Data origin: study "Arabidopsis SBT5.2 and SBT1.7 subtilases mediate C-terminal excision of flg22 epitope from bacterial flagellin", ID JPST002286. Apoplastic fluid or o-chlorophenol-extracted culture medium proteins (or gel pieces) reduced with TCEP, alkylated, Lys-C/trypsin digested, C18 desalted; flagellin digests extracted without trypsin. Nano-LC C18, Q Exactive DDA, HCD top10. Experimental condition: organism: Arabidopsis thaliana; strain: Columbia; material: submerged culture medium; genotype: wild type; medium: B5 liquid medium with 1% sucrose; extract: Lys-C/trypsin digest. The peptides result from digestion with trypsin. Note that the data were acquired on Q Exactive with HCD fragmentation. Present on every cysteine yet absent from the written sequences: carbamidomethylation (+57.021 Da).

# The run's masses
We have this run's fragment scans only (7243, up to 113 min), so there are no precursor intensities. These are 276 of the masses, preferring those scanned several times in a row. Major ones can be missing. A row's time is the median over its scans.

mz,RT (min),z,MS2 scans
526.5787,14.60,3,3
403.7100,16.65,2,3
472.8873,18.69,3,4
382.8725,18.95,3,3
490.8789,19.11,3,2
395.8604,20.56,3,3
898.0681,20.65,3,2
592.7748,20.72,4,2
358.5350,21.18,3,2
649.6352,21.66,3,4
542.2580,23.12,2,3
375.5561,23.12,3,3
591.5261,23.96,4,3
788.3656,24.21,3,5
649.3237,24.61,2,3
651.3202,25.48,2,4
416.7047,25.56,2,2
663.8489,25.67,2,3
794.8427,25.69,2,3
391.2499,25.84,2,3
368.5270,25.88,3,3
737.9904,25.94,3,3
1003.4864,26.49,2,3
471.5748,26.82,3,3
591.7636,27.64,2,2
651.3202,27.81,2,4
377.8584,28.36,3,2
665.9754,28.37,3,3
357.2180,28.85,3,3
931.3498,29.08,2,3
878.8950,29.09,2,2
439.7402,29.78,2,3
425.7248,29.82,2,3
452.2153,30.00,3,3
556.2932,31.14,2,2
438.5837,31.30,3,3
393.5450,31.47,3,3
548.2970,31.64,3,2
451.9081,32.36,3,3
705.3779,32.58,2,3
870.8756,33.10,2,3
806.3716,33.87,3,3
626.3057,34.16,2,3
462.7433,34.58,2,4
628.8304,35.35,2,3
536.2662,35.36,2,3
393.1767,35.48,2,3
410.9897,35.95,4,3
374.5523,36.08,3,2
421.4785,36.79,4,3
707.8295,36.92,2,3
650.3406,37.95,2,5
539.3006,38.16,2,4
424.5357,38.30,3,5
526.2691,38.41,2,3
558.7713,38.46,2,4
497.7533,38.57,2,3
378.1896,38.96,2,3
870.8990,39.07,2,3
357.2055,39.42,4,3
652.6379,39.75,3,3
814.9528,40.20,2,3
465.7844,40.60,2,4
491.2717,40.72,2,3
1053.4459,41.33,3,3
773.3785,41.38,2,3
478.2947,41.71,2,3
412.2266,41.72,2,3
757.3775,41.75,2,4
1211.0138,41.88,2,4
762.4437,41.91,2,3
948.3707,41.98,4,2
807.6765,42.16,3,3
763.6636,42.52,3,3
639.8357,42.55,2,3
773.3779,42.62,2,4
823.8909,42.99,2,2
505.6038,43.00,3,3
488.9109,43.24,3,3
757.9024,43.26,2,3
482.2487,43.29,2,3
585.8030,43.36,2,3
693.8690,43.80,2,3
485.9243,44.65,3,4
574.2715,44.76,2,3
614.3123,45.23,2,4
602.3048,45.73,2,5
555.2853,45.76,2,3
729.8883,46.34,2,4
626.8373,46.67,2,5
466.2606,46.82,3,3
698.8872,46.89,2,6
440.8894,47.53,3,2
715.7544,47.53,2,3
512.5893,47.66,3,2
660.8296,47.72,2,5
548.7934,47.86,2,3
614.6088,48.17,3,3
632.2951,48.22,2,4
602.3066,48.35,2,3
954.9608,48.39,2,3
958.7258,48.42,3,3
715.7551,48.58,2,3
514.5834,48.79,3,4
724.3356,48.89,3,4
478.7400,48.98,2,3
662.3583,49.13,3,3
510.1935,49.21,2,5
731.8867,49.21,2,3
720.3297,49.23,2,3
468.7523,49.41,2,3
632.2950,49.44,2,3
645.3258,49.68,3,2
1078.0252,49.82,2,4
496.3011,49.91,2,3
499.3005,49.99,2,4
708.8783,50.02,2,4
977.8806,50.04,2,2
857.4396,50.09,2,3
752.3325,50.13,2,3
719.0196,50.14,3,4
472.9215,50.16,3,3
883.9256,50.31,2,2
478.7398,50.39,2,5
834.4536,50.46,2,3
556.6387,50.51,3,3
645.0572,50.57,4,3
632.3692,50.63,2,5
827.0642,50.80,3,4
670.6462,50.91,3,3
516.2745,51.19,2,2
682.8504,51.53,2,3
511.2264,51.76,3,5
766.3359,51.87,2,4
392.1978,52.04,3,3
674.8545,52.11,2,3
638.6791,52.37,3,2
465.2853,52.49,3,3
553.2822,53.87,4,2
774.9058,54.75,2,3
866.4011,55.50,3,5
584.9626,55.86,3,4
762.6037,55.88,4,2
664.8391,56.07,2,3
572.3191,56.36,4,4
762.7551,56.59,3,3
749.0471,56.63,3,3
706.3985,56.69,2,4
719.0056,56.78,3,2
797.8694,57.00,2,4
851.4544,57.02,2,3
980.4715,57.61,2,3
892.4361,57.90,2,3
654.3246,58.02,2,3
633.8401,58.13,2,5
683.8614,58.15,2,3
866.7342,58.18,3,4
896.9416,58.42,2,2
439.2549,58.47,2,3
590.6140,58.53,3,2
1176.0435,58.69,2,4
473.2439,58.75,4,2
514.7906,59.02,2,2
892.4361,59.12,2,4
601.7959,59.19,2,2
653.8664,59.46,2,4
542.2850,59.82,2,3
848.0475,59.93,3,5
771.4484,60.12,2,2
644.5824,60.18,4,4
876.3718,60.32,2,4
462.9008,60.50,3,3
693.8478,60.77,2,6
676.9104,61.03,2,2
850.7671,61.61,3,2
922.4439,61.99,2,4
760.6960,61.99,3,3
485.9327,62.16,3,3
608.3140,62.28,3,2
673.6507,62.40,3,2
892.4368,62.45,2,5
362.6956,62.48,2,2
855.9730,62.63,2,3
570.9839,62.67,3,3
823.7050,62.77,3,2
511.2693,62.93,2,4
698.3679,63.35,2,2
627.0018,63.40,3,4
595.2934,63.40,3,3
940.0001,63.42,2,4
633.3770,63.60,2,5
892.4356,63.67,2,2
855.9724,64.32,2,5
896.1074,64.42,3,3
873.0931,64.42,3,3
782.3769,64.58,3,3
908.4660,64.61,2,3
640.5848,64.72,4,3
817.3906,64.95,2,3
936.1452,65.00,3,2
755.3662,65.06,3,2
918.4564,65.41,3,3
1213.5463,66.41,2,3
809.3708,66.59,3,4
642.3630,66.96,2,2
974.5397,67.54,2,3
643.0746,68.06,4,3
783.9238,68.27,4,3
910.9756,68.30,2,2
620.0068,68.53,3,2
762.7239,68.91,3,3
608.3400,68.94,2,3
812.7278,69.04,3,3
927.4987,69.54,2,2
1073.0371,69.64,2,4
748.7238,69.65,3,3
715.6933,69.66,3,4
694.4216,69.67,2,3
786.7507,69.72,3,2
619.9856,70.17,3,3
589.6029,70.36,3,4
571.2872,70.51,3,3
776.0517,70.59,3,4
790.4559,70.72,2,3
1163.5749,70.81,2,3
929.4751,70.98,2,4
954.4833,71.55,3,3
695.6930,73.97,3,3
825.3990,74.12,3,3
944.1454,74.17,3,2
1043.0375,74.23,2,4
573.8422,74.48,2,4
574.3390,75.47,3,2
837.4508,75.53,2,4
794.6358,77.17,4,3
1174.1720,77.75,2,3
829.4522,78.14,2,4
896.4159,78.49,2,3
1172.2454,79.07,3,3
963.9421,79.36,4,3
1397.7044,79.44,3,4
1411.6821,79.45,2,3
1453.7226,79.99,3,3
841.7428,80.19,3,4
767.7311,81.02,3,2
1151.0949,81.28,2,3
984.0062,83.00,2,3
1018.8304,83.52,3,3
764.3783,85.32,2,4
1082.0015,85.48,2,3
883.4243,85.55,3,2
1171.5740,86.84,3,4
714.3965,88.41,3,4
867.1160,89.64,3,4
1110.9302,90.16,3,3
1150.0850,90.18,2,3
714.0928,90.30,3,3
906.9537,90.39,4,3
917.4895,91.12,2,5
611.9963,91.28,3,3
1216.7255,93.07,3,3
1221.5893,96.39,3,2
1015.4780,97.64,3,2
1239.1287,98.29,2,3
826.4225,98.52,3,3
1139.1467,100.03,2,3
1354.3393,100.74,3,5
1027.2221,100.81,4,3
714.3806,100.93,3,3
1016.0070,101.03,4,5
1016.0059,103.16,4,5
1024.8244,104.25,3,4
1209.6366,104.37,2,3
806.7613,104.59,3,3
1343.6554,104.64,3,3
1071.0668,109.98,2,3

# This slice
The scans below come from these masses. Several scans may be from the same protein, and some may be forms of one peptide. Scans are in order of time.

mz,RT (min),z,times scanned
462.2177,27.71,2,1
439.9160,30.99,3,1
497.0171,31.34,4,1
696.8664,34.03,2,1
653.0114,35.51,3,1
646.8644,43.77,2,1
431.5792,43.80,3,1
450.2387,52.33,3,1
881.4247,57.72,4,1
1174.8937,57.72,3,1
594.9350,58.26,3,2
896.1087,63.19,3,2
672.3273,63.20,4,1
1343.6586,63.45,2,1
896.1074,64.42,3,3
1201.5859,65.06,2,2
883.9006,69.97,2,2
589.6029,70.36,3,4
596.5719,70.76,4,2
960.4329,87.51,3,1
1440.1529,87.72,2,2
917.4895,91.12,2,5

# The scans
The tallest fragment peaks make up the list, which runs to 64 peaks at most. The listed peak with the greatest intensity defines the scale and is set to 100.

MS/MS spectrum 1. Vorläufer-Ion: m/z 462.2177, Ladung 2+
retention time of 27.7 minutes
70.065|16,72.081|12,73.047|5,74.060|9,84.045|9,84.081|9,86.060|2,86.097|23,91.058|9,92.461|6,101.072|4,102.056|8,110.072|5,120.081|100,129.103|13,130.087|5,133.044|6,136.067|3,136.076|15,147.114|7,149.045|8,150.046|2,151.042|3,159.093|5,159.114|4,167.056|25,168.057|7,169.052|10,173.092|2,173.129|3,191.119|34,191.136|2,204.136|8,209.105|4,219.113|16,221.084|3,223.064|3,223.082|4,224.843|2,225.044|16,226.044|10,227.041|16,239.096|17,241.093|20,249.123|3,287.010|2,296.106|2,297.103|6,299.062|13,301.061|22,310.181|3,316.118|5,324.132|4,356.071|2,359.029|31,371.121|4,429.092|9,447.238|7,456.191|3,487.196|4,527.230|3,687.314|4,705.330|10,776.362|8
Matched peaks: 147.114 is y1, 204.136 is y2, 447.238 is y4, 705.330 is y6, 776.362 is y7, 219.113 is b2, 129.103 is y1-H2O, 130.087 is y1-NH3, 687.314 is y6-H2O, 191.119 is a2, 316.118 is int EEG, 84.045 is imm(E-H2O), 84.081 is imm(K-NH3), 102.056 is imm(E), 120.081 is imm(F), 159.093 is imm(W)
Plausible peptides:
#1 FAEEGWGK, 99%

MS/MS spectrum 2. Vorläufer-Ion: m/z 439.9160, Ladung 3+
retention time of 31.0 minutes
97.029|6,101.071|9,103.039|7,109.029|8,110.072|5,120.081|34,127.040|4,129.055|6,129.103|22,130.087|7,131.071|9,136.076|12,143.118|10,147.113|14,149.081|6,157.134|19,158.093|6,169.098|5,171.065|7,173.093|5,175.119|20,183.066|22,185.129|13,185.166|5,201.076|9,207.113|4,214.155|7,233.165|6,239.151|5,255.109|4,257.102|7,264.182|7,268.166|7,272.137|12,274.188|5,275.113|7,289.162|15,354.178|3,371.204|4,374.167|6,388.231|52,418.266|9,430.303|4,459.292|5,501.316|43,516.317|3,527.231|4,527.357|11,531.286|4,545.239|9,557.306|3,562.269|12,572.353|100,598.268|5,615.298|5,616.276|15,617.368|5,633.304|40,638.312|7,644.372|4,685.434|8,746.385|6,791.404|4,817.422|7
Matched peaks: 175.119 is y1, 289.162 is y2, 388.231 is y3, 501.316 is y4, 572.353 is y5, 685.434 is y6, 562.269 is b5, 633.304 is b6, 746.385 is b7, 817.422 is b8, 158.093 is y1-NH3, 272.137 is y2-NH3, 371.204 is y3-NH3, 545.239 is b5-NH3, 615.298 is b6-H2O, 616.276 is b6-NH3, 157.134 is int AL-CO, 185.129 is int AL, 374.167 is int TSNA
Plausible peptides:
#1 KMTSNALALVNR, 99%

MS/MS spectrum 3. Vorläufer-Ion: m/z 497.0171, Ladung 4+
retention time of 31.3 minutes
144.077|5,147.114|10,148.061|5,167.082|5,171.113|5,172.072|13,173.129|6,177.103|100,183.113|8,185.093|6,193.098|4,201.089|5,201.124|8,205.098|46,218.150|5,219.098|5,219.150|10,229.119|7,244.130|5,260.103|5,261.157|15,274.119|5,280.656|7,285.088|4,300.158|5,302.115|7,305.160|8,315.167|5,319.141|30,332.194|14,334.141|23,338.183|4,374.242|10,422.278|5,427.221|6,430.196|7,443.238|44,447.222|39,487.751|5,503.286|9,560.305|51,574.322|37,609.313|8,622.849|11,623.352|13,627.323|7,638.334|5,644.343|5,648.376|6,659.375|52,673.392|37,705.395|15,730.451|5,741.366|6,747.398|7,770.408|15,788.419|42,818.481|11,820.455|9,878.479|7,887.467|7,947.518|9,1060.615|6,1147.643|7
Matched peaks: 147.114 is y1, 422.278 is y3, 648.376 is y5, 705.395 is y6, 818.481 is y7, 947.518 is y8, 1060.615 is y9, 1147.643 is y10, 574.322 is y10++, 622.849 is y11++, 443.238 is b4, 627.323 is b6, 741.366 is b7, 609.313 is b6-H2O, 305.160 is b6-H2O++, 300.158 is int ELG, 427.221 is int PSIE, 623.352 is y11++ M+1
Plausible peptides:
#1 ARTNPSNPSIELGPEFKK, 99%

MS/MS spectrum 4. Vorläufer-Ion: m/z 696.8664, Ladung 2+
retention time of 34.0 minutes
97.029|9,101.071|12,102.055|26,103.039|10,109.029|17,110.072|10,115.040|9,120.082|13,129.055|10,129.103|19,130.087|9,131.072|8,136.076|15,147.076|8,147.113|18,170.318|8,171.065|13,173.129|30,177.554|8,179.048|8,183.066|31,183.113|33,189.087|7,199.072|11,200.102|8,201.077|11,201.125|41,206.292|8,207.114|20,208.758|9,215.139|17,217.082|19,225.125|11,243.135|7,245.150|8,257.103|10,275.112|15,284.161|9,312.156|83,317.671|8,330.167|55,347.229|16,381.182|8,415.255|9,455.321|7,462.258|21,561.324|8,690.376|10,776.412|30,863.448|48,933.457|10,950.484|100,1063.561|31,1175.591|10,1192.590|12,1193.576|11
Matched peaks: 147.113 is y1, 347.229 is y3, 462.258 is y4, 561.324 is y5, 776.412 is y7, 863.448 is y8, 950.484 is y9, 1063.561 is y10, 1192.590 is y11, 201.125 is b2, 330.167 is b3, 129.103 is y1-H2O, 130.087 is y1-NH3, 933.457 is y9-NH3, 1175.591 is y11-NH3, 183.113 is b2-H2O, 312.156 is b3-H2O, 173.129 is a2, 189.087 is int SE-CO, 199.072 is int SE-H2O, 215.139 is int EL-CO, 217.082 is int SE, 225.125 is int EL-H2O, 243.135 is int EL, 101.071 is imm(Q), 102.055 is imm(E)
Plausible peptides:
#1 LSELSSSQVDSLK, 99%

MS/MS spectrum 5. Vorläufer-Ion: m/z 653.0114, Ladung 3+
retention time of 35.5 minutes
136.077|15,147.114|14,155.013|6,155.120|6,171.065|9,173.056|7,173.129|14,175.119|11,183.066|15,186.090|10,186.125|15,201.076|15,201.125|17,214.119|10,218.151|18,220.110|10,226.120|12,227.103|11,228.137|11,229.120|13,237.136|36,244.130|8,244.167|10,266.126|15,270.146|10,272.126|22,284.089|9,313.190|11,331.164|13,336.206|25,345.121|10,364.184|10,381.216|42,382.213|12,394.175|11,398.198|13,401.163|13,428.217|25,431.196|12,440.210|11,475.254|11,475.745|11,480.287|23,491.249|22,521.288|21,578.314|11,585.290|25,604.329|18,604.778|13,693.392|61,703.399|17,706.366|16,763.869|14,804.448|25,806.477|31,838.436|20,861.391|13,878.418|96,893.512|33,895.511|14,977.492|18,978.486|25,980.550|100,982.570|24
Matched peaks: 147.114 is y1, 218.151 is y2, 381.216 is y3, 480.287 is y4, 693.392 is y6, 806.477 is y7, 893.512 is y8, 980.550 is y9, 237.136 is b2, 336.206 is b3, 521.288 is b5, 578.314 is b6, 706.366 is b7, 878.418 is b9, 977.492 is b10, 201.125 is y2-NH3, 364.184 is y3-NH3, 861.391 is b9-NH3, 431.196 is b9-NH3++, 173.056 is int DG, 186.090 is int GQ, 186.125 is int NV-CO, 214.119 is int NV, 226.120 is int GVS-H2O, 228.137 is int IN, 244.130 is int GVS, 272.126 is int DGV, 313.190 is int NVV, 331.164 is int GVSS, 136.077 is imm(Y)
Plausible peptides:
#1 VHVGQGQDGVSSINVVYAK, 99%

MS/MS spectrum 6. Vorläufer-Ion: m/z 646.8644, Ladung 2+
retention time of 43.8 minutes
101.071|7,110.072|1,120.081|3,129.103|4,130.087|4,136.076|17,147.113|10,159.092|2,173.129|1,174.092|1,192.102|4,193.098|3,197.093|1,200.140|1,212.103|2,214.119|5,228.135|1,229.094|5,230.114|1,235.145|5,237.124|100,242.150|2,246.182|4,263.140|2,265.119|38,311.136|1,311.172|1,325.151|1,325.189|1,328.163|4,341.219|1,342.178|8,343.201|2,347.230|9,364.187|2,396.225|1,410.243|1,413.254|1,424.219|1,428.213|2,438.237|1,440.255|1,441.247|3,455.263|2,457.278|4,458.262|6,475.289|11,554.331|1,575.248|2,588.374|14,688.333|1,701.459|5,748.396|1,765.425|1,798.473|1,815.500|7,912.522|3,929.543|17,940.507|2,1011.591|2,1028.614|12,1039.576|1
Matched peaks: 147.113 is y1, 246.182 is y2, 347.230 is y3, 475.289 is y4, 588.374 is y5, 701.459 is y6, 815.500 is y7, 929.543 is y8, 1028.614 is y9, 265.119 is b2, 364.187 is b3, 129.103 is y1-H2O, 130.087 is y1-NH3, 457.278 is y4-H2O, 458.262 is y4-NH3, 798.473 is y7-NH3, 912.522 is y8-NH3, 1011.591 is y9-NH3, 575.248 is b5-NH3, 688.333 is b6-NH3, 237.124 is a2, 200.140 is int NL-CO, 212.103 is int QT-H2O, 214.119 is int VN, 228.135 is int NL, 229.094 is int NN, 230.114 is int QT, 235.145 is int YV-CO, 242.150 is int IQ, 263.140 is int YV, 325.189 is int IQT-H2O, 328.163 is int VNN, 341.219 is int NLI, 342.178 is int NNL, 343.201 is int IQT, 441.247 is int VNNL, 455.263 is int NNLI, 101.071 is imm(Q), 136.076 is imm(Y)
Plausible peptides:
#1 TYVNNLIQTVK, 99%

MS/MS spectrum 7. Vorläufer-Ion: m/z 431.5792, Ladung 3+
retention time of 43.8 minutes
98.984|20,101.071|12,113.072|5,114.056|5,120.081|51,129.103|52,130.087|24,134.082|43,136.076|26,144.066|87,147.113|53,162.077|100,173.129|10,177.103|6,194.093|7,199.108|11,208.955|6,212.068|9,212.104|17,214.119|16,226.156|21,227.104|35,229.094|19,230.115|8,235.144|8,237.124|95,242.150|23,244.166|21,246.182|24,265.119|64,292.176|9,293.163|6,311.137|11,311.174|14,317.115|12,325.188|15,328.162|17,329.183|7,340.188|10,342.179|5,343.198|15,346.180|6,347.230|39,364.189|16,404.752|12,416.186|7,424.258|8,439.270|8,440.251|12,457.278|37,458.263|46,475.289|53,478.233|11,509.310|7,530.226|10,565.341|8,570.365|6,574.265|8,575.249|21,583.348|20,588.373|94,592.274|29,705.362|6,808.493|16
The same neutral mass as scan 6, at another charge and at about the same time. Recurring here: scan 6's b2, b3, y1, y2, y3, y4 and y5.
Matched peaks: 147.113 is y1, 246.182 is y2, 347.230 is y3, 475.289 is y4, 588.373 is y5, 265.119 is b2, 364.189 is b3, 478.233 is b4, 592.274 is b5, 705.362 is b6, 129.103 is y1-H2O, 130.087 is y1-NH3, 457.278 is y4-H2O, 458.263 is y4-NH3, 570.365 is y5-H2O, 346.180 is b3-H2O, 574.265 is b5-H2O, 575.249 is b5-NH3, 237.124 is a2, 212.104 is int QT-H2O, 214.119 is int VN, 229.094 is int NN, 230.115 is int QT, 242.150 is int IQ, 311.174 is int QTV-H2O, 325.188 is int IQT-H2O, 328.162 is int VNN, 329.183 is int QTV, 342.179 is int NNL, 343.198 is int IQT, 101.071 is imm(Q), 136.076 is imm(Y)
Plausible peptides:
#1 TYVNNLIQTVK, 99%

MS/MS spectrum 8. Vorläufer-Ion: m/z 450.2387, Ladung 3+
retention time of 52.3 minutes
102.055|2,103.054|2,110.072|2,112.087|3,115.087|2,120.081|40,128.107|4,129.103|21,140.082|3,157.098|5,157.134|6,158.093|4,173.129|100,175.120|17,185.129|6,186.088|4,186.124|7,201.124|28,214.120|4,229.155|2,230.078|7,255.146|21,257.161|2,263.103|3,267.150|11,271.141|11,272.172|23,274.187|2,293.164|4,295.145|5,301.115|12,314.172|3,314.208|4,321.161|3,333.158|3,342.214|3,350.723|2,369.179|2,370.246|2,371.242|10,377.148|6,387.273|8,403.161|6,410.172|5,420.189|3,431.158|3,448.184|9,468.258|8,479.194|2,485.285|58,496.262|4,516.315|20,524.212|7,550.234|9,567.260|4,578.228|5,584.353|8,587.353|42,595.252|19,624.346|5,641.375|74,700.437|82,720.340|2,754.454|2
Matched peaks: 175.120 is y1, 272.172 is y2, 371.242 is y3, 186.124 is y3++, 485.285 is y4, 584.353 is y5, 641.375 is y6, 754.454 is y7, 295.145 is b2, 410.172 is b3, 524.212 is b4, 595.252 is b5, 158.093 is y1-NH3, 255.146 is y2-NH3, 468.258 is y4-NH3, 624.346 is y6-NH3, 578.228 is b5-NH3, 267.150 is a2, 567.260 is a5, 129.103 is int GV-CO, 157.098 is int GV, 157.134 is int AI-CO, 185.129 is int AI, 186.088 is int NA, 214.120 is int VN, 230.078 is int DN, 263.103 is int FD, 271.141 is int GVN, 301.115 is int DNA, 377.148 is int FDN, 448.184 is int FDNA, 112.087 is imm(R-NH3), 120.081 is imm(F)
Plausible peptides:
#1 FFDNAIGVNVPR, 99%

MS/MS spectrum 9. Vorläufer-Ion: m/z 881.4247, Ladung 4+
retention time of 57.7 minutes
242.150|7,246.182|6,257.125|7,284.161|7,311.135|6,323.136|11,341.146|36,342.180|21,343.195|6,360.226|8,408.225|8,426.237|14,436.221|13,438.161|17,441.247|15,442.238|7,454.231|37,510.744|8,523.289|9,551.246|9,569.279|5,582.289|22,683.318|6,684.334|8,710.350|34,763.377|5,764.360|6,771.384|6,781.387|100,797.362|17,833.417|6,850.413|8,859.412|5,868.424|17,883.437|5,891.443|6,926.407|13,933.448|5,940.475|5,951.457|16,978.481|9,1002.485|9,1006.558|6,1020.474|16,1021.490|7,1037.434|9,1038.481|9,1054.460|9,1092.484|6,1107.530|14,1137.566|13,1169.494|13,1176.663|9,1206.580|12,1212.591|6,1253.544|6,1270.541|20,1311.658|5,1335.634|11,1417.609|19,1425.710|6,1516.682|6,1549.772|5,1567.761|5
Matched peaks: 246.182 is y2, 360.226 is y3, 523.289 is y4, 683.318 is y5, 797.362 is y6, 926.407 is y7, 1054.460 is y8, 1169.494 is y9, 1270.541 is y10, 1417.609 is y11, 1516.682 is y12, 342.180 is b3, 441.247 is b4, 1311.658 is b12, 1425.710 is b13, 883.437 is b16++, 343.195 is y3-NH3, 1037.434 is y8-NH3, 781.387 is b8-H2O, 1137.566 is b11-H2O, 323.136 is int NPE-H2O, 341.146 is int NPE, 454.231 is int PENL, 582.289 is int PENLQ
Plausible peptides:
#1 NVQVVDGSNELRNPENLQVFTDQENCYNVK, 90%

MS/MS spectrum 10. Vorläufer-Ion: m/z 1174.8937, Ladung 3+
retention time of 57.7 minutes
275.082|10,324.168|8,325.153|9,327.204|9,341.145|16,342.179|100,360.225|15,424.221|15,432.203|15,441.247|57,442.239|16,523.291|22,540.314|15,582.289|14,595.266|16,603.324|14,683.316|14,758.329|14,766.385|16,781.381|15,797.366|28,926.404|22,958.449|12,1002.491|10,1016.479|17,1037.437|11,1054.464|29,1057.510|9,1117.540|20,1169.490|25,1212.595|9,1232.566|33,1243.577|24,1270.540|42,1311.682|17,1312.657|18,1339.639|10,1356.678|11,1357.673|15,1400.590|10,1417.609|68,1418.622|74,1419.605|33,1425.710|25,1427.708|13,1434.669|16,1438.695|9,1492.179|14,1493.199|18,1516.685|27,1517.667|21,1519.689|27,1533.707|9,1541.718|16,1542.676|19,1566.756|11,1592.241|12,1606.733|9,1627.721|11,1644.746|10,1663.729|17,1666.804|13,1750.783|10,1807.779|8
Same neutral mass as scan 9, at another charge and at about the same time. Shared peaks include that scan's y5, y6, y7, y8, y9, y10, y11 and y12.
Matched peaks: 360.225 is y3, 523.291 is y4, 683.316 is y5, 797.366 is y6, 926.404 is y7, 1054.464 is y8, 1169.490 is y9, 1270.540 is y10, 1417.609 is y11, 1516.685 is y12, 1644.746 is y13, 1434.669 is y24++, 1492.179 is y25++, 1541.718 is y26++, 342.179 is b3, 441.247 is b4, 540.314 is b5, 1311.682 is b12, 1425.710 is b13, 1037.437 is y8-NH3, 1400.590 is y11-NH3, 1627.721 is y13-NH3, 324.168 is b3-H2O, 325.153 is b3-NH3, 424.221 is b4-NH3, 781.381 is b8-H2O, 275.082 is int NC, 327.204 is int VQV, 341.145 is int NPE, 582.289 is int PENLQ, 1418.622 is y11 M+1
Plausible peptides:
#1 NVQVVDGSNELRNPENLQVFTDQENCYNVK, 99%

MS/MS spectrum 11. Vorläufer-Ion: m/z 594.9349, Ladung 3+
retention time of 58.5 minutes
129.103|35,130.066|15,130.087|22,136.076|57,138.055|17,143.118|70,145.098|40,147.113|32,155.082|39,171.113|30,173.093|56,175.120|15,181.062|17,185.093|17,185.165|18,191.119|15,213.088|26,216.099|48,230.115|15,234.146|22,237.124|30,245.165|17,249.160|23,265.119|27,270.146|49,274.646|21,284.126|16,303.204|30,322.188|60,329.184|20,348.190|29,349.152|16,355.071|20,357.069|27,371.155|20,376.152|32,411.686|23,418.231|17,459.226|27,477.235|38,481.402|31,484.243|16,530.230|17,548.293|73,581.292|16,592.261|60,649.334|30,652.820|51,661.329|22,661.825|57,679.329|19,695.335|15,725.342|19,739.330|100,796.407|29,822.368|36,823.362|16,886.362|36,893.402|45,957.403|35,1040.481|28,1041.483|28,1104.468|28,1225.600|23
Matched peaks: 147.113 is y1, 234.146 is y2, 348.190 is y3, 477.235 is y4, 592.261 is y5, 739.330 is y6, 886.362 is y7, 957.403 is y8, 1104.468 is y9, 173.093 is b2, 679.329 is b6, 129.103 is y1-H2O, 130.087 is y1-NH3, 459.226 is y4-H2O, 230.115 is y4-H2O++, 822.368 is y7-CH4SO, 893.402 is y8-CH4SO, 1040.481 is y9-CH4SO, 155.082 is b2-H2O, 284.126 is b3-H2O, 661.329 is b6-H2O, 145.098 is a2, 136.076 is imm(Y), 1041.483 is y9-CH4SO M+1
Plausible peptides:
#1 ATETYIFAM[+15.9949]FDENSK, 99%

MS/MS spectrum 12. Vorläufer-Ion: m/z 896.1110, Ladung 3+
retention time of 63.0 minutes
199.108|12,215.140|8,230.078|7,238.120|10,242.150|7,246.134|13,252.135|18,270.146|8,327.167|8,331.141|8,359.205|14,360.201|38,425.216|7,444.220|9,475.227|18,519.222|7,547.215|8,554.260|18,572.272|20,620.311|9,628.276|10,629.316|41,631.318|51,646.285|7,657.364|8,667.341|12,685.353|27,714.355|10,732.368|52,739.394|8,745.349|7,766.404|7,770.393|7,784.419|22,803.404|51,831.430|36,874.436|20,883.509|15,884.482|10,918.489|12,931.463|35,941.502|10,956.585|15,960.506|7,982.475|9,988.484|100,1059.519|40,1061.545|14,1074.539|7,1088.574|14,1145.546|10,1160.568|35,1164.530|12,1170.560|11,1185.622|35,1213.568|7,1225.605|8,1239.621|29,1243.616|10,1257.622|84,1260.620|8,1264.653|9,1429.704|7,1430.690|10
Matched peaks: 360.201 is y3, 475.227 is y4, 238.120 is y4++, 631.318 is y6, 732.368 is y7, 803.404 is y8, 874.436 is y9, 931.463 is y10, 988.484 is y11, 1059.519 is y12, 1160.568 is y13, 1257.622 is y14, 629.316 is y14++, 572.272 is b7, 685.353 is b8, 784.419 is b9, 1243.616 is b14, 1429.704 is b15, 714.355 is y7-H2O, 1239.621 is y14-H2O, 620.311 is y14-H2O++, 425.216 is b6-H2O, 554.260 is b7-H2O, 667.341 is b8-H2O, 766.404 is b9-H2O, 1225.605 is b14-H2O, 199.108 is int PT, 230.078 is int DN, 252.135 is int PTA-H2O, 270.146 is int PTA, 327.167 is int PTAG, 331.141 is int SGW
Plausible peptides:
#1 AGGGSLEIVVSESGWPTAGGAATGVDNAR, 99%

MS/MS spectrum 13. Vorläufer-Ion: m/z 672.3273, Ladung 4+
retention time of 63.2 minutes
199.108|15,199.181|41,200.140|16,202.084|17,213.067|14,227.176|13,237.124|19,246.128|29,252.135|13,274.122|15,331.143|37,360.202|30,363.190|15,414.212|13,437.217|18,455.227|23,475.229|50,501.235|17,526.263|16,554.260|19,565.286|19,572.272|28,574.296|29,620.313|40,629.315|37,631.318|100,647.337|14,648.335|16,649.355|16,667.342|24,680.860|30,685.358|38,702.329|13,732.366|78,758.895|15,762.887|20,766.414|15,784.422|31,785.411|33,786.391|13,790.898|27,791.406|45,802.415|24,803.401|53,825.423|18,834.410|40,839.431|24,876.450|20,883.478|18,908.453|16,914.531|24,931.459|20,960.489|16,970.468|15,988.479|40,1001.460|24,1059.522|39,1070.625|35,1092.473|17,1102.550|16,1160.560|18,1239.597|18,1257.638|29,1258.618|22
The same neutral mass as scan 12, at another charge and at about the same time. Shared peaks include that scan's y7, y8, y10, y11, y12, y13, y14 and y14++.
Matched peaks: 360.202 is y3, 475.229 is y4, 574.296 is y5, 631.318 is y6, 732.366 is y7, 803.401 is y8, 931.459 is y10, 988.479 is y11, 1059.522 is y12, 1160.560 is y13, 1257.638 is y14, 629.315 is y14++, 572.272 is b7, 685.358 is b8, 784.422 is b9, 883.478 is b10, 970.468 is y11-H2O, 1239.597 is y14-H2O, 620.313 is y14-H2O++, 554.260 is b7-H2O, 667.342 is b8-H2O, 766.414 is b9-H2O, 199.108 is int PT, 202.084 is int GGS, 331.143 is int SGW, 455.227 is int PTAGGA
Plausible peptides:
#1 AGGGSLEIVVSESGWPTAGGAATGVDNAR, 90%

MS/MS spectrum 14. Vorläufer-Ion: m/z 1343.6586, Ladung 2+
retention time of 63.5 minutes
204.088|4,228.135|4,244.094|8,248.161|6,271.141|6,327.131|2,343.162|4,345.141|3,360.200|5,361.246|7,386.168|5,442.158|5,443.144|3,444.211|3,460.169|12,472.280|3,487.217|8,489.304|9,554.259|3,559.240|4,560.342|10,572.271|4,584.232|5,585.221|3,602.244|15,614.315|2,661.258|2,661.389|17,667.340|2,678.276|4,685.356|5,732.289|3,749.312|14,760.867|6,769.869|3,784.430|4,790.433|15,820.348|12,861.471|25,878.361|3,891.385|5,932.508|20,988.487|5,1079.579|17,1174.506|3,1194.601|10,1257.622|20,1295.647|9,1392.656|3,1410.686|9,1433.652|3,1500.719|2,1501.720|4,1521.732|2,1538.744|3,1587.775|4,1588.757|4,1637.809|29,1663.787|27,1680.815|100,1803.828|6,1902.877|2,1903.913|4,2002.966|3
Same neutral mass as scan 12, in a different charge state and at about the same time. Recurring here: that scan's b7, b8, b9, y3, y11 and y14.
Matched peaks: 360.200 is y3, 988.487 is y11, 1257.622 is y14, 1500.719 is y16, 1587.775 is y17, 1803.828 is y19, 1902.877 is y20, 572.271 is b7, 685.356 is b8, 784.430 is b9, 554.259 is b7-H2O, 667.340 is b8-H2O, 1680.815 is b18-H2O, 386.168 is int GVDN, 1501.720 is y16 M+1
Plausible peptides:
#1 AGGGSLEIVVSESGWPTAGGAATGVDNAR, 90%

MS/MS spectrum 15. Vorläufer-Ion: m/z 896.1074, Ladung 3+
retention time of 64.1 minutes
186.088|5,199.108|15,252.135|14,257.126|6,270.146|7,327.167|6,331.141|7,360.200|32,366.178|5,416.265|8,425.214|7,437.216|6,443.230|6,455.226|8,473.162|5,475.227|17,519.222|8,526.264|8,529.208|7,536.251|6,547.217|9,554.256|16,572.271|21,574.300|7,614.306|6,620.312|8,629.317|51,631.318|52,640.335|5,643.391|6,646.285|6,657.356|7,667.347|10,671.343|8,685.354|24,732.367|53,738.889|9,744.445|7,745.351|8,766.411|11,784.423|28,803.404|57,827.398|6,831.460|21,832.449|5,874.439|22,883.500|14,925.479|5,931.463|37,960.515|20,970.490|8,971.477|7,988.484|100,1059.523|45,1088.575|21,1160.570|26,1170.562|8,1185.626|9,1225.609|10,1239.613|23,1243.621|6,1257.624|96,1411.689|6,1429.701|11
Same neutral mass as scan 14, at another charge. Recurring here: scan 14's b7, b8, b9, y3, y11 and y14.
Matched peaks: 360.200 is y3, 475.227 is y4, 574.300 is y5, 631.318 is y6, 732.367 is y7, 803.404 is y8, 874.439 is y9, 931.463 is y10, 988.484 is y11, 1059.523 is y12, 1160.570 is y13, 1257.624 is y14, 629.317 is y14++, 186.088 is b3, 443.230 is b6, 572.271 is b7, 685.354 is b8, 784.423 is b9, 883.500 is b10, 1243.621 is b14, 1429.701 is b15, 1239.613 is y14-H2O, 620.312 is y14-H2O++, 425.214 is b6-H2O, 554.256 is b7-H2O, 667.347 is b8-H2O, 766.411 is b9-H2O, 1225.609 is b14-H2O, 1411.689 is b15-H2O, 657.356 is a8, 199.108 is int PT, 252.135 is int PTA-H2O, 257.126 is int AGGA, 270.146 is int PTA, 327.167 is int PTAG, 331.141 is int SGW, 455.226 is int PTAGGA
Plausible peptides:
#1 AGGGSLEIVVSESGWPTAGGAATGVDNAR, 99%

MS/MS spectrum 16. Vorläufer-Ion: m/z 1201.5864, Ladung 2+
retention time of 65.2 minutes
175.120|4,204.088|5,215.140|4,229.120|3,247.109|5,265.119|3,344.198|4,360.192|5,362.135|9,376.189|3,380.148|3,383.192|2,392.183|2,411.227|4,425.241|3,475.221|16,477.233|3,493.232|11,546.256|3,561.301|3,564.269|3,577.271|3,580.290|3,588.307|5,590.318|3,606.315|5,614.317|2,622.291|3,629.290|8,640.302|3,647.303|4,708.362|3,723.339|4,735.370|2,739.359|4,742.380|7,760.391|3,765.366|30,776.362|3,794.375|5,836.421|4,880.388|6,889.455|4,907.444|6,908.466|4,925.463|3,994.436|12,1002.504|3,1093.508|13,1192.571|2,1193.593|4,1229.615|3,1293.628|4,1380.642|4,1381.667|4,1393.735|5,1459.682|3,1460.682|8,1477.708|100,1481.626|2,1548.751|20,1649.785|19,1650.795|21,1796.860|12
Matched peaks: 175.120 is y1, 580.290 is y4, 765.366 is y6, 880.388 is y7, 994.436 is y8, 1093.508 is y9, 1192.571 is y10, 1293.628 is y11, 1380.642 is y12, 1477.708 is y13, 739.359 is y13++, 1548.751 is y14, 1649.785 is y15, 1796.860 is y16, 229.120 is b2, 392.183 is b3, 493.232 is b4, 606.315 is b5, 925.463 is b8, 1459.682 is y13-H2O, 1460.682 is y13-NH3, 475.221 is b4-H2O, 588.307 is b5-H2O, 735.370 is b6-H2O, 836.421 is b7-H2O, 907.444 is b8-H2O, 215.140 is int TL, 247.109 is int YT-H2O, 265.119 is int YT, 362.135 is int DYT-H2O, 380.148 is int DYT, 1650.795 is y15 M+1
Plausible peptides:
#1 LDYTLFTAPSTVVNDGQNQYR, 99%

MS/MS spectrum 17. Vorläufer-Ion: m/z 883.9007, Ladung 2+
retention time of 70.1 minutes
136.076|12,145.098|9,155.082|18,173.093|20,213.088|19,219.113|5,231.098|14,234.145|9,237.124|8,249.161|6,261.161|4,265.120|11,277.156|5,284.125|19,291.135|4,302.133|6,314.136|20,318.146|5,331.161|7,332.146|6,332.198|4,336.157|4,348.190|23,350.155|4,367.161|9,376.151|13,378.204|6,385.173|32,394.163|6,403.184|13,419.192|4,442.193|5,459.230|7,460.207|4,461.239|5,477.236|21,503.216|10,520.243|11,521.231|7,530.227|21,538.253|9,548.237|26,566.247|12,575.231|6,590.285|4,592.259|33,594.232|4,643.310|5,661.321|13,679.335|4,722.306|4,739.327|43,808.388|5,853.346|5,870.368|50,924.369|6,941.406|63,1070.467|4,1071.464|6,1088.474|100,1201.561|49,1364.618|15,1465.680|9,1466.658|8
Against scan 11, this peptide measures about 16.00 Da lighter. The peaks in common include scan 11's b2, b6, y2, y3, y4, y5 and y6. Shifted by that mass: scan 11's y7 to 870.368, y8 to 941.406, y9 to 1088.474.
Matched peaks: 234.145 is y2, 348.190 is y3, 477.236 is y4, 592.259 is y5, 739.327 is y6, 870.368 is y7, 941.406 is y8, 1088.474 is y9, 1201.561 is y10, 1364.618 is y11, 1465.680 is y12, 173.093 is b2, 302.133 is b3, 403.184 is b4, 566.247 is b5, 679.335 is b6, 331.161 is y3-NH3, 460.207 is y4-NH3, 575.231 is y5-NH3, 722.306 is y6-NH3, 853.346 is y7-NH3, 1070.467 is y9-H2O, 155.082 is b2-H2O, 284.125 is b3-H2O, 385.173 is b4-H2O, 548.237 is b5-H2O, 661.321 is b6-H2O, 808.388 is b7-H2O, 145.098 is a2, 538.253 is a5, 213.088 is int TE-H2O, 219.113 is int FA, 231.098 is int TE, 237.124 is int TY-CO, 249.161 is int YI-CO, 261.161 is int IF, 265.120 is int TY, 277.156 is int YI, 314.136 is int TET-H2O, 332.146 is int TET, 332.198 is int IFA, 350.155 is int FAM, 376.151 is int ETY-H2O, 378.204 is int TYI, 394.163 is int ETY, 136.076 is imm(Y)
Plausible peptides:
#1 ATETYIFAMFDENSK, 99%

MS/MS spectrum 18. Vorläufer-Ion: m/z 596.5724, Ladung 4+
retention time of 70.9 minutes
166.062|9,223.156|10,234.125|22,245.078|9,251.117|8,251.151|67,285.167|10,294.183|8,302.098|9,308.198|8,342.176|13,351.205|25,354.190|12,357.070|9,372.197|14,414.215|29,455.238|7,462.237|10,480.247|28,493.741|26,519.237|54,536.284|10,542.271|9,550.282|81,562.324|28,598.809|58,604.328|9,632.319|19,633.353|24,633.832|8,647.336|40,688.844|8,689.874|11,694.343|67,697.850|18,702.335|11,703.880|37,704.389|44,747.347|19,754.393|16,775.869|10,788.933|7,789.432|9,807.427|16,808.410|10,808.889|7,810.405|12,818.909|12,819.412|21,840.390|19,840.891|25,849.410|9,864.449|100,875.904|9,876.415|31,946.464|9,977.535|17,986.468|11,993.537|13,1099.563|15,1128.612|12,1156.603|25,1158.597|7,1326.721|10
Matched peaks: 294.183 is y2, 351.205 is y3, 480.247 is y4, 694.343 is y6, 807.427 is y7, 864.449 is y8, 977.535 is y9, 251.151 is b2, 414.215 is b3, 986.468 is b8, 493.741 is b8++, 1099.563 is b9, 550.282 is b9++, 598.809 is b10++, 647.336 is b11++, 703.880 is b12++, 788.933 is b14++, 462.237 is y4-H2O, 223.156 is a2, 245.078 is int DE, 302.098 is int DEG, 308.198 is int IPP, 789.432 is b14++ M+1
Plausible peptides:
#1 LHYVDSDRIPPIIGLVDEGFK, 99%

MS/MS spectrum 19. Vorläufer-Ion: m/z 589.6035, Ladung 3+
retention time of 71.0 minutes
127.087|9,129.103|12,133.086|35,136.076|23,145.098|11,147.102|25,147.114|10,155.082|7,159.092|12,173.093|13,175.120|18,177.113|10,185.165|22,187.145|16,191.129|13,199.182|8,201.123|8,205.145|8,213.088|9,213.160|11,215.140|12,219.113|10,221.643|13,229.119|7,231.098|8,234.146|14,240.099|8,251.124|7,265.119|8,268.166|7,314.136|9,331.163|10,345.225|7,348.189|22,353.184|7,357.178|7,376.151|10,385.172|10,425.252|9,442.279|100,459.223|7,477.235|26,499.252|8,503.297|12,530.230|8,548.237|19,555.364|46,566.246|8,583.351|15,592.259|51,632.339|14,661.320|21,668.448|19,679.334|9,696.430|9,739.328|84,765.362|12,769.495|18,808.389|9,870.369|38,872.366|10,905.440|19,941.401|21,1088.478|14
The same neutral mass as scan 17, in a different charge state. Shared peaks include that scan's y2, y3, y4, y5, y6, y7, y8 and y9.
Matched peaks: 147.114 is y1, 234.146 is y2, 348.189 is y3, 477.235 is y4, 592.259 is y5, 739.328 is y6, 870.369 is y7, 941.401 is y8, 1088.478 is y9, 173.093 is b2, 566.246 is b5, 679.334 is b6, 129.103 is y1-H2O, 331.163 is y3-NH3, 459.223 is y4-H2O, 155.082 is b2-H2O, 385.172 is b4-H2O, 548.237 is b5-H2O, 661.320 is b6-H2O, 808.389 is b7-H2O, 145.098 is a2, 213.088 is int TE-H2O, 219.113 is int FA, 231.098 is int TE, 265.119 is int TY, 136.076 is imm(Y)
Plausible peptides:
#1 ATETYIFAMFDENSK, 99%
Apparently also in the isolation window: LVEQLLSGSATLLPAVR [z=3] - 175.120 is y1, 213.160 is b2, 345.225 is y3, 442.279 is y4, 555.364 is y5, 583.351 is b5, 668.448 is y6, 696.430 is b6, 769.495 is y7

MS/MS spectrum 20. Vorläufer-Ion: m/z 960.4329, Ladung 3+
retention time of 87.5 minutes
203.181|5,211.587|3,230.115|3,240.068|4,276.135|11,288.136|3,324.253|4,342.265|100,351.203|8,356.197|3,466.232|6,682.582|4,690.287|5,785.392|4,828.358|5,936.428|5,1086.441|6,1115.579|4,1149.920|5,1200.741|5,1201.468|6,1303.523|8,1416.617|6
Matched peaks: 351.203 is y3, 466.232 is y4, 828.358 is y7, 1086.441 is y9, 1201.468 is y10, 276.135 is b2, 936.428 is b8, 690.287 is b6-NH3, 230.115 is int SAA
Plausible peptides:
#1 FQMSNVQTWLSAALTDEETCTDGFK, 90%

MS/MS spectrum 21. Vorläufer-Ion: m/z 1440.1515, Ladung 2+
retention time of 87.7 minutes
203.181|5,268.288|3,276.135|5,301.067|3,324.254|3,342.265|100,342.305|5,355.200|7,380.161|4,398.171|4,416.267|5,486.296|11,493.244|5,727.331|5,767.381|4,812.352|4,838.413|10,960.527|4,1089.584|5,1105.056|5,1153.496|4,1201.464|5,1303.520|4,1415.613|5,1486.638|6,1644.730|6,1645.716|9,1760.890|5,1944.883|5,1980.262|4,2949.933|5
Matched peaks: 1201.464 is y10, 1415.613 is y12, 1486.638 is y13, 1644.730 is y15, 276.135 is b2
Plausible peptides:
#1 FQMSNVQTWLSAALTDEETCTDGFK, 60%
#2 other, 40%

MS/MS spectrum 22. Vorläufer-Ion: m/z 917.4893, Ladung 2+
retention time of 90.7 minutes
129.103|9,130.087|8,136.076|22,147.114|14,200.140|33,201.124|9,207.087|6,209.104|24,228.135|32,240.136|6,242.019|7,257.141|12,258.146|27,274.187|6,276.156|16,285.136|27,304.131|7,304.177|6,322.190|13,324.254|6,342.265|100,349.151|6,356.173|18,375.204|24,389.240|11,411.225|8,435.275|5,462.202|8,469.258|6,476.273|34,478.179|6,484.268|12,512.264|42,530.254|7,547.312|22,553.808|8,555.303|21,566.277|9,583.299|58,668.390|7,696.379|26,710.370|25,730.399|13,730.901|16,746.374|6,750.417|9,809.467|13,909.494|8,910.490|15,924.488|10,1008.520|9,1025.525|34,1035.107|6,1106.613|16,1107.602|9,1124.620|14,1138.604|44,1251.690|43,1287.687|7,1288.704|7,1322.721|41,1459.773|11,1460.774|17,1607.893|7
Matched peaks: 147.114 is y1, 276.156 is y2, 389.240 is y3, 476.273 is y4, 547.312 is y5, 710.370 is y6, 910.490 is y8, 1138.604 is y10, 1251.690 is y11, 1322.721 is y12, 1459.773 is y13, 730.399 is y13++, 228.135 is b2, 375.204 is b3, 512.264 is b4, 583.299 is b5, 696.379 is b6, 809.467 is b7, 924.488 is b8, 1025.525 is b9, 1124.620 is b10, 1287.687 is b11, 129.103 is y1-H2O, 130.087 is y1-NH3, 258.146 is y2-H2O, 566.277 is b5-NH3, 1008.520 is b9-NH3, 1106.613 is b10-H2O, 1107.602 is b10-NH3, 553.808 is b10-H2O++, 200.140 is a2, 484.268 is a4, 555.303 is a5, 668.390 is a6, 201.124 is int TV, 209.104 is int HA, 257.141 is int FH-CO, 285.136 is int FH, 322.190 is int HAI, 356.173 is int FHA, 435.275 is int HAIL, 469.258 is int LFHA, 136.076 is imm(Y), 730.901 is y13++ M+1, 1460.774 is y13 M+1
Plausible peptides:
#1 NLFHAILDTVYASLEK, 99%

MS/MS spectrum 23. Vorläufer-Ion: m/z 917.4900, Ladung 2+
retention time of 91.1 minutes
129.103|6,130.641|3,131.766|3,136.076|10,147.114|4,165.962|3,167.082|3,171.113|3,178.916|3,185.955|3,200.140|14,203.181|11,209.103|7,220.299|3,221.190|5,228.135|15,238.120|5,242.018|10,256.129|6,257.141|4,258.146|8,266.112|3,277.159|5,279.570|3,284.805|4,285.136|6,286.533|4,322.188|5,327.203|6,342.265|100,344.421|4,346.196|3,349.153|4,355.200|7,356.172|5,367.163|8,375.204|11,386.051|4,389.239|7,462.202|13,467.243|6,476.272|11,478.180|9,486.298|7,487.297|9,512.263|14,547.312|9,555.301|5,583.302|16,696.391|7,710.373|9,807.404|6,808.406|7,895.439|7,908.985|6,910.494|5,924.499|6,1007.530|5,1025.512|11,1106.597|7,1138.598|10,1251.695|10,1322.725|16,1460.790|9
The same precursor as scan 22 and at about the same time. Recurring here: that scan's y3, y4, y5, y6, y8, y10, y11 and y12.
Matched peaks: 147.114 is y1, 389.239 is y3, 476.272 is y4, 547.312 is y5, 710.373 is y6, 910.494 is y8, 1025.512 is y9, 1138.598 is y10, 1251.695 is y11, 1322.725 is y12, 228.135 is b2, 375.204 is b3, 512.263 is b4, 583.302 is b5, 696.391 is b6, 924.499 is b8, 129.103 is y1-H2O, 258.146 is y2-H2O, 1007.530 is b9-H2O, 1106.597 is b10-H2O, 200.140 is a2, 908.985 is p-NH3++, 322.188 is int HAI, 356.172 is int FHA, 136.076 is imm(Y)
Plausible peptides:
#1 NLFHAILDTVYASLEK, 99%

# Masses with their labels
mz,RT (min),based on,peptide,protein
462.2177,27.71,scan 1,FAEEGWGK,AT2G44210 protein (B9DGK6)
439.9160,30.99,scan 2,KMTSNALALVNR,hypothetical protein (A0A654EDD7)
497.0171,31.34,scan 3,ARTNPSNPSIELGPEFKK,UGP2
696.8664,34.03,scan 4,LSELSSSQVDSLK,HISN8
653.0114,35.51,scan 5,VHVGQGQDGVSSINVVYAK,JAL33
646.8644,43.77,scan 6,TYVNNLIQTVK,BG3
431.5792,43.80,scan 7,TYVNNLIQTVK,BG3
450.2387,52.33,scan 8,FFDNAIGVNVPR,UGP2 (or a close relative)
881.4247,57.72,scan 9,NVQVVDGSNELRNPENLQVFTDQENCYNVK,AT2G44210 protein (B9DGK6)
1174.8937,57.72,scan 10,NVQVVDGSNELRNPENLQVFTDQENCYNVK,AT2G44210 protein (B9DGK6)
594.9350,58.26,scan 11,ATETYIFAM[+15.9949]FDENSK,BG3
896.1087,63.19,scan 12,AGGGSLEIVVSESGWPTAGGAATGVDNAR,BG3
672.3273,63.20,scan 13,AGGGSLEIVVSESGWPTAGGAATGVDNAR,BG3
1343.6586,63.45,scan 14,AGGGSLEIVVSESGWPTAGGAATGVDNAR,BG3
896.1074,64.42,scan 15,AGGGSLEIVVSESGWPTAGGAATGVDNAR,BG3
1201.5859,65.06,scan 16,LDYTLFTAPSTVVNDGQNQYR,BG3
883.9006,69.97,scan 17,ATETYIFAMFDENSK,BG3
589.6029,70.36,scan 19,ATETYIFAMFDENSK,BG3
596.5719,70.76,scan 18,LHYVDSDRIPPIIGLVDEGFK,Alkaline-phosphatase-like family protein (Q9SU83)
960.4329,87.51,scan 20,FQMSNVQTWLSAALTDEETCTDGFK,hypothetical protein (A0A654EDD7)
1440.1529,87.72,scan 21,FQMSNVQTWLSAALTDEETCTDGFK (uncertain),"hypothetical protein (A0A654EDD7), if the peptide is right"
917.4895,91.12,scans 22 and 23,NLFHAILDTVYASLEK,BG3

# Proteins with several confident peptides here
- Scans 1, 9 and 10: 2 peptides of AT2G44210 protein (At2g44210, B9DGK6, Arabidopsis thaliana). These scans cover residues 380-387 and 393-422 of its 445 residues.
- Scans 2 and 20: 2 peptides of hypothetical protein (At1g23205, A0A654EDD7, Arabidopsis thaliana). These scans cover residues 143-167 and 187-198 of its 205 residues. Scan 21 may belong here too.
- Scans 3 and 8: 2 peptides of UTP--glucose-1-phosphate uridylyltransferase 2 (UGP2, Q9M9P3, Arabidopsis thaliana). These scans cover residues 342-353 and 385-402 of its 469 residues. 1 of the peptides could also come from a close relative.
- Scans 6, 7, 11, 12, 13, 14, 15, 16, 17, 19, 22 and 23: 5 peptides of Probable glucan endo-1,3-beta-glucosidase BG3 (BG3, F4J270, Arabidopsis thaliana). These scans cover residues 216-292 and 302-316 of its 341 residues.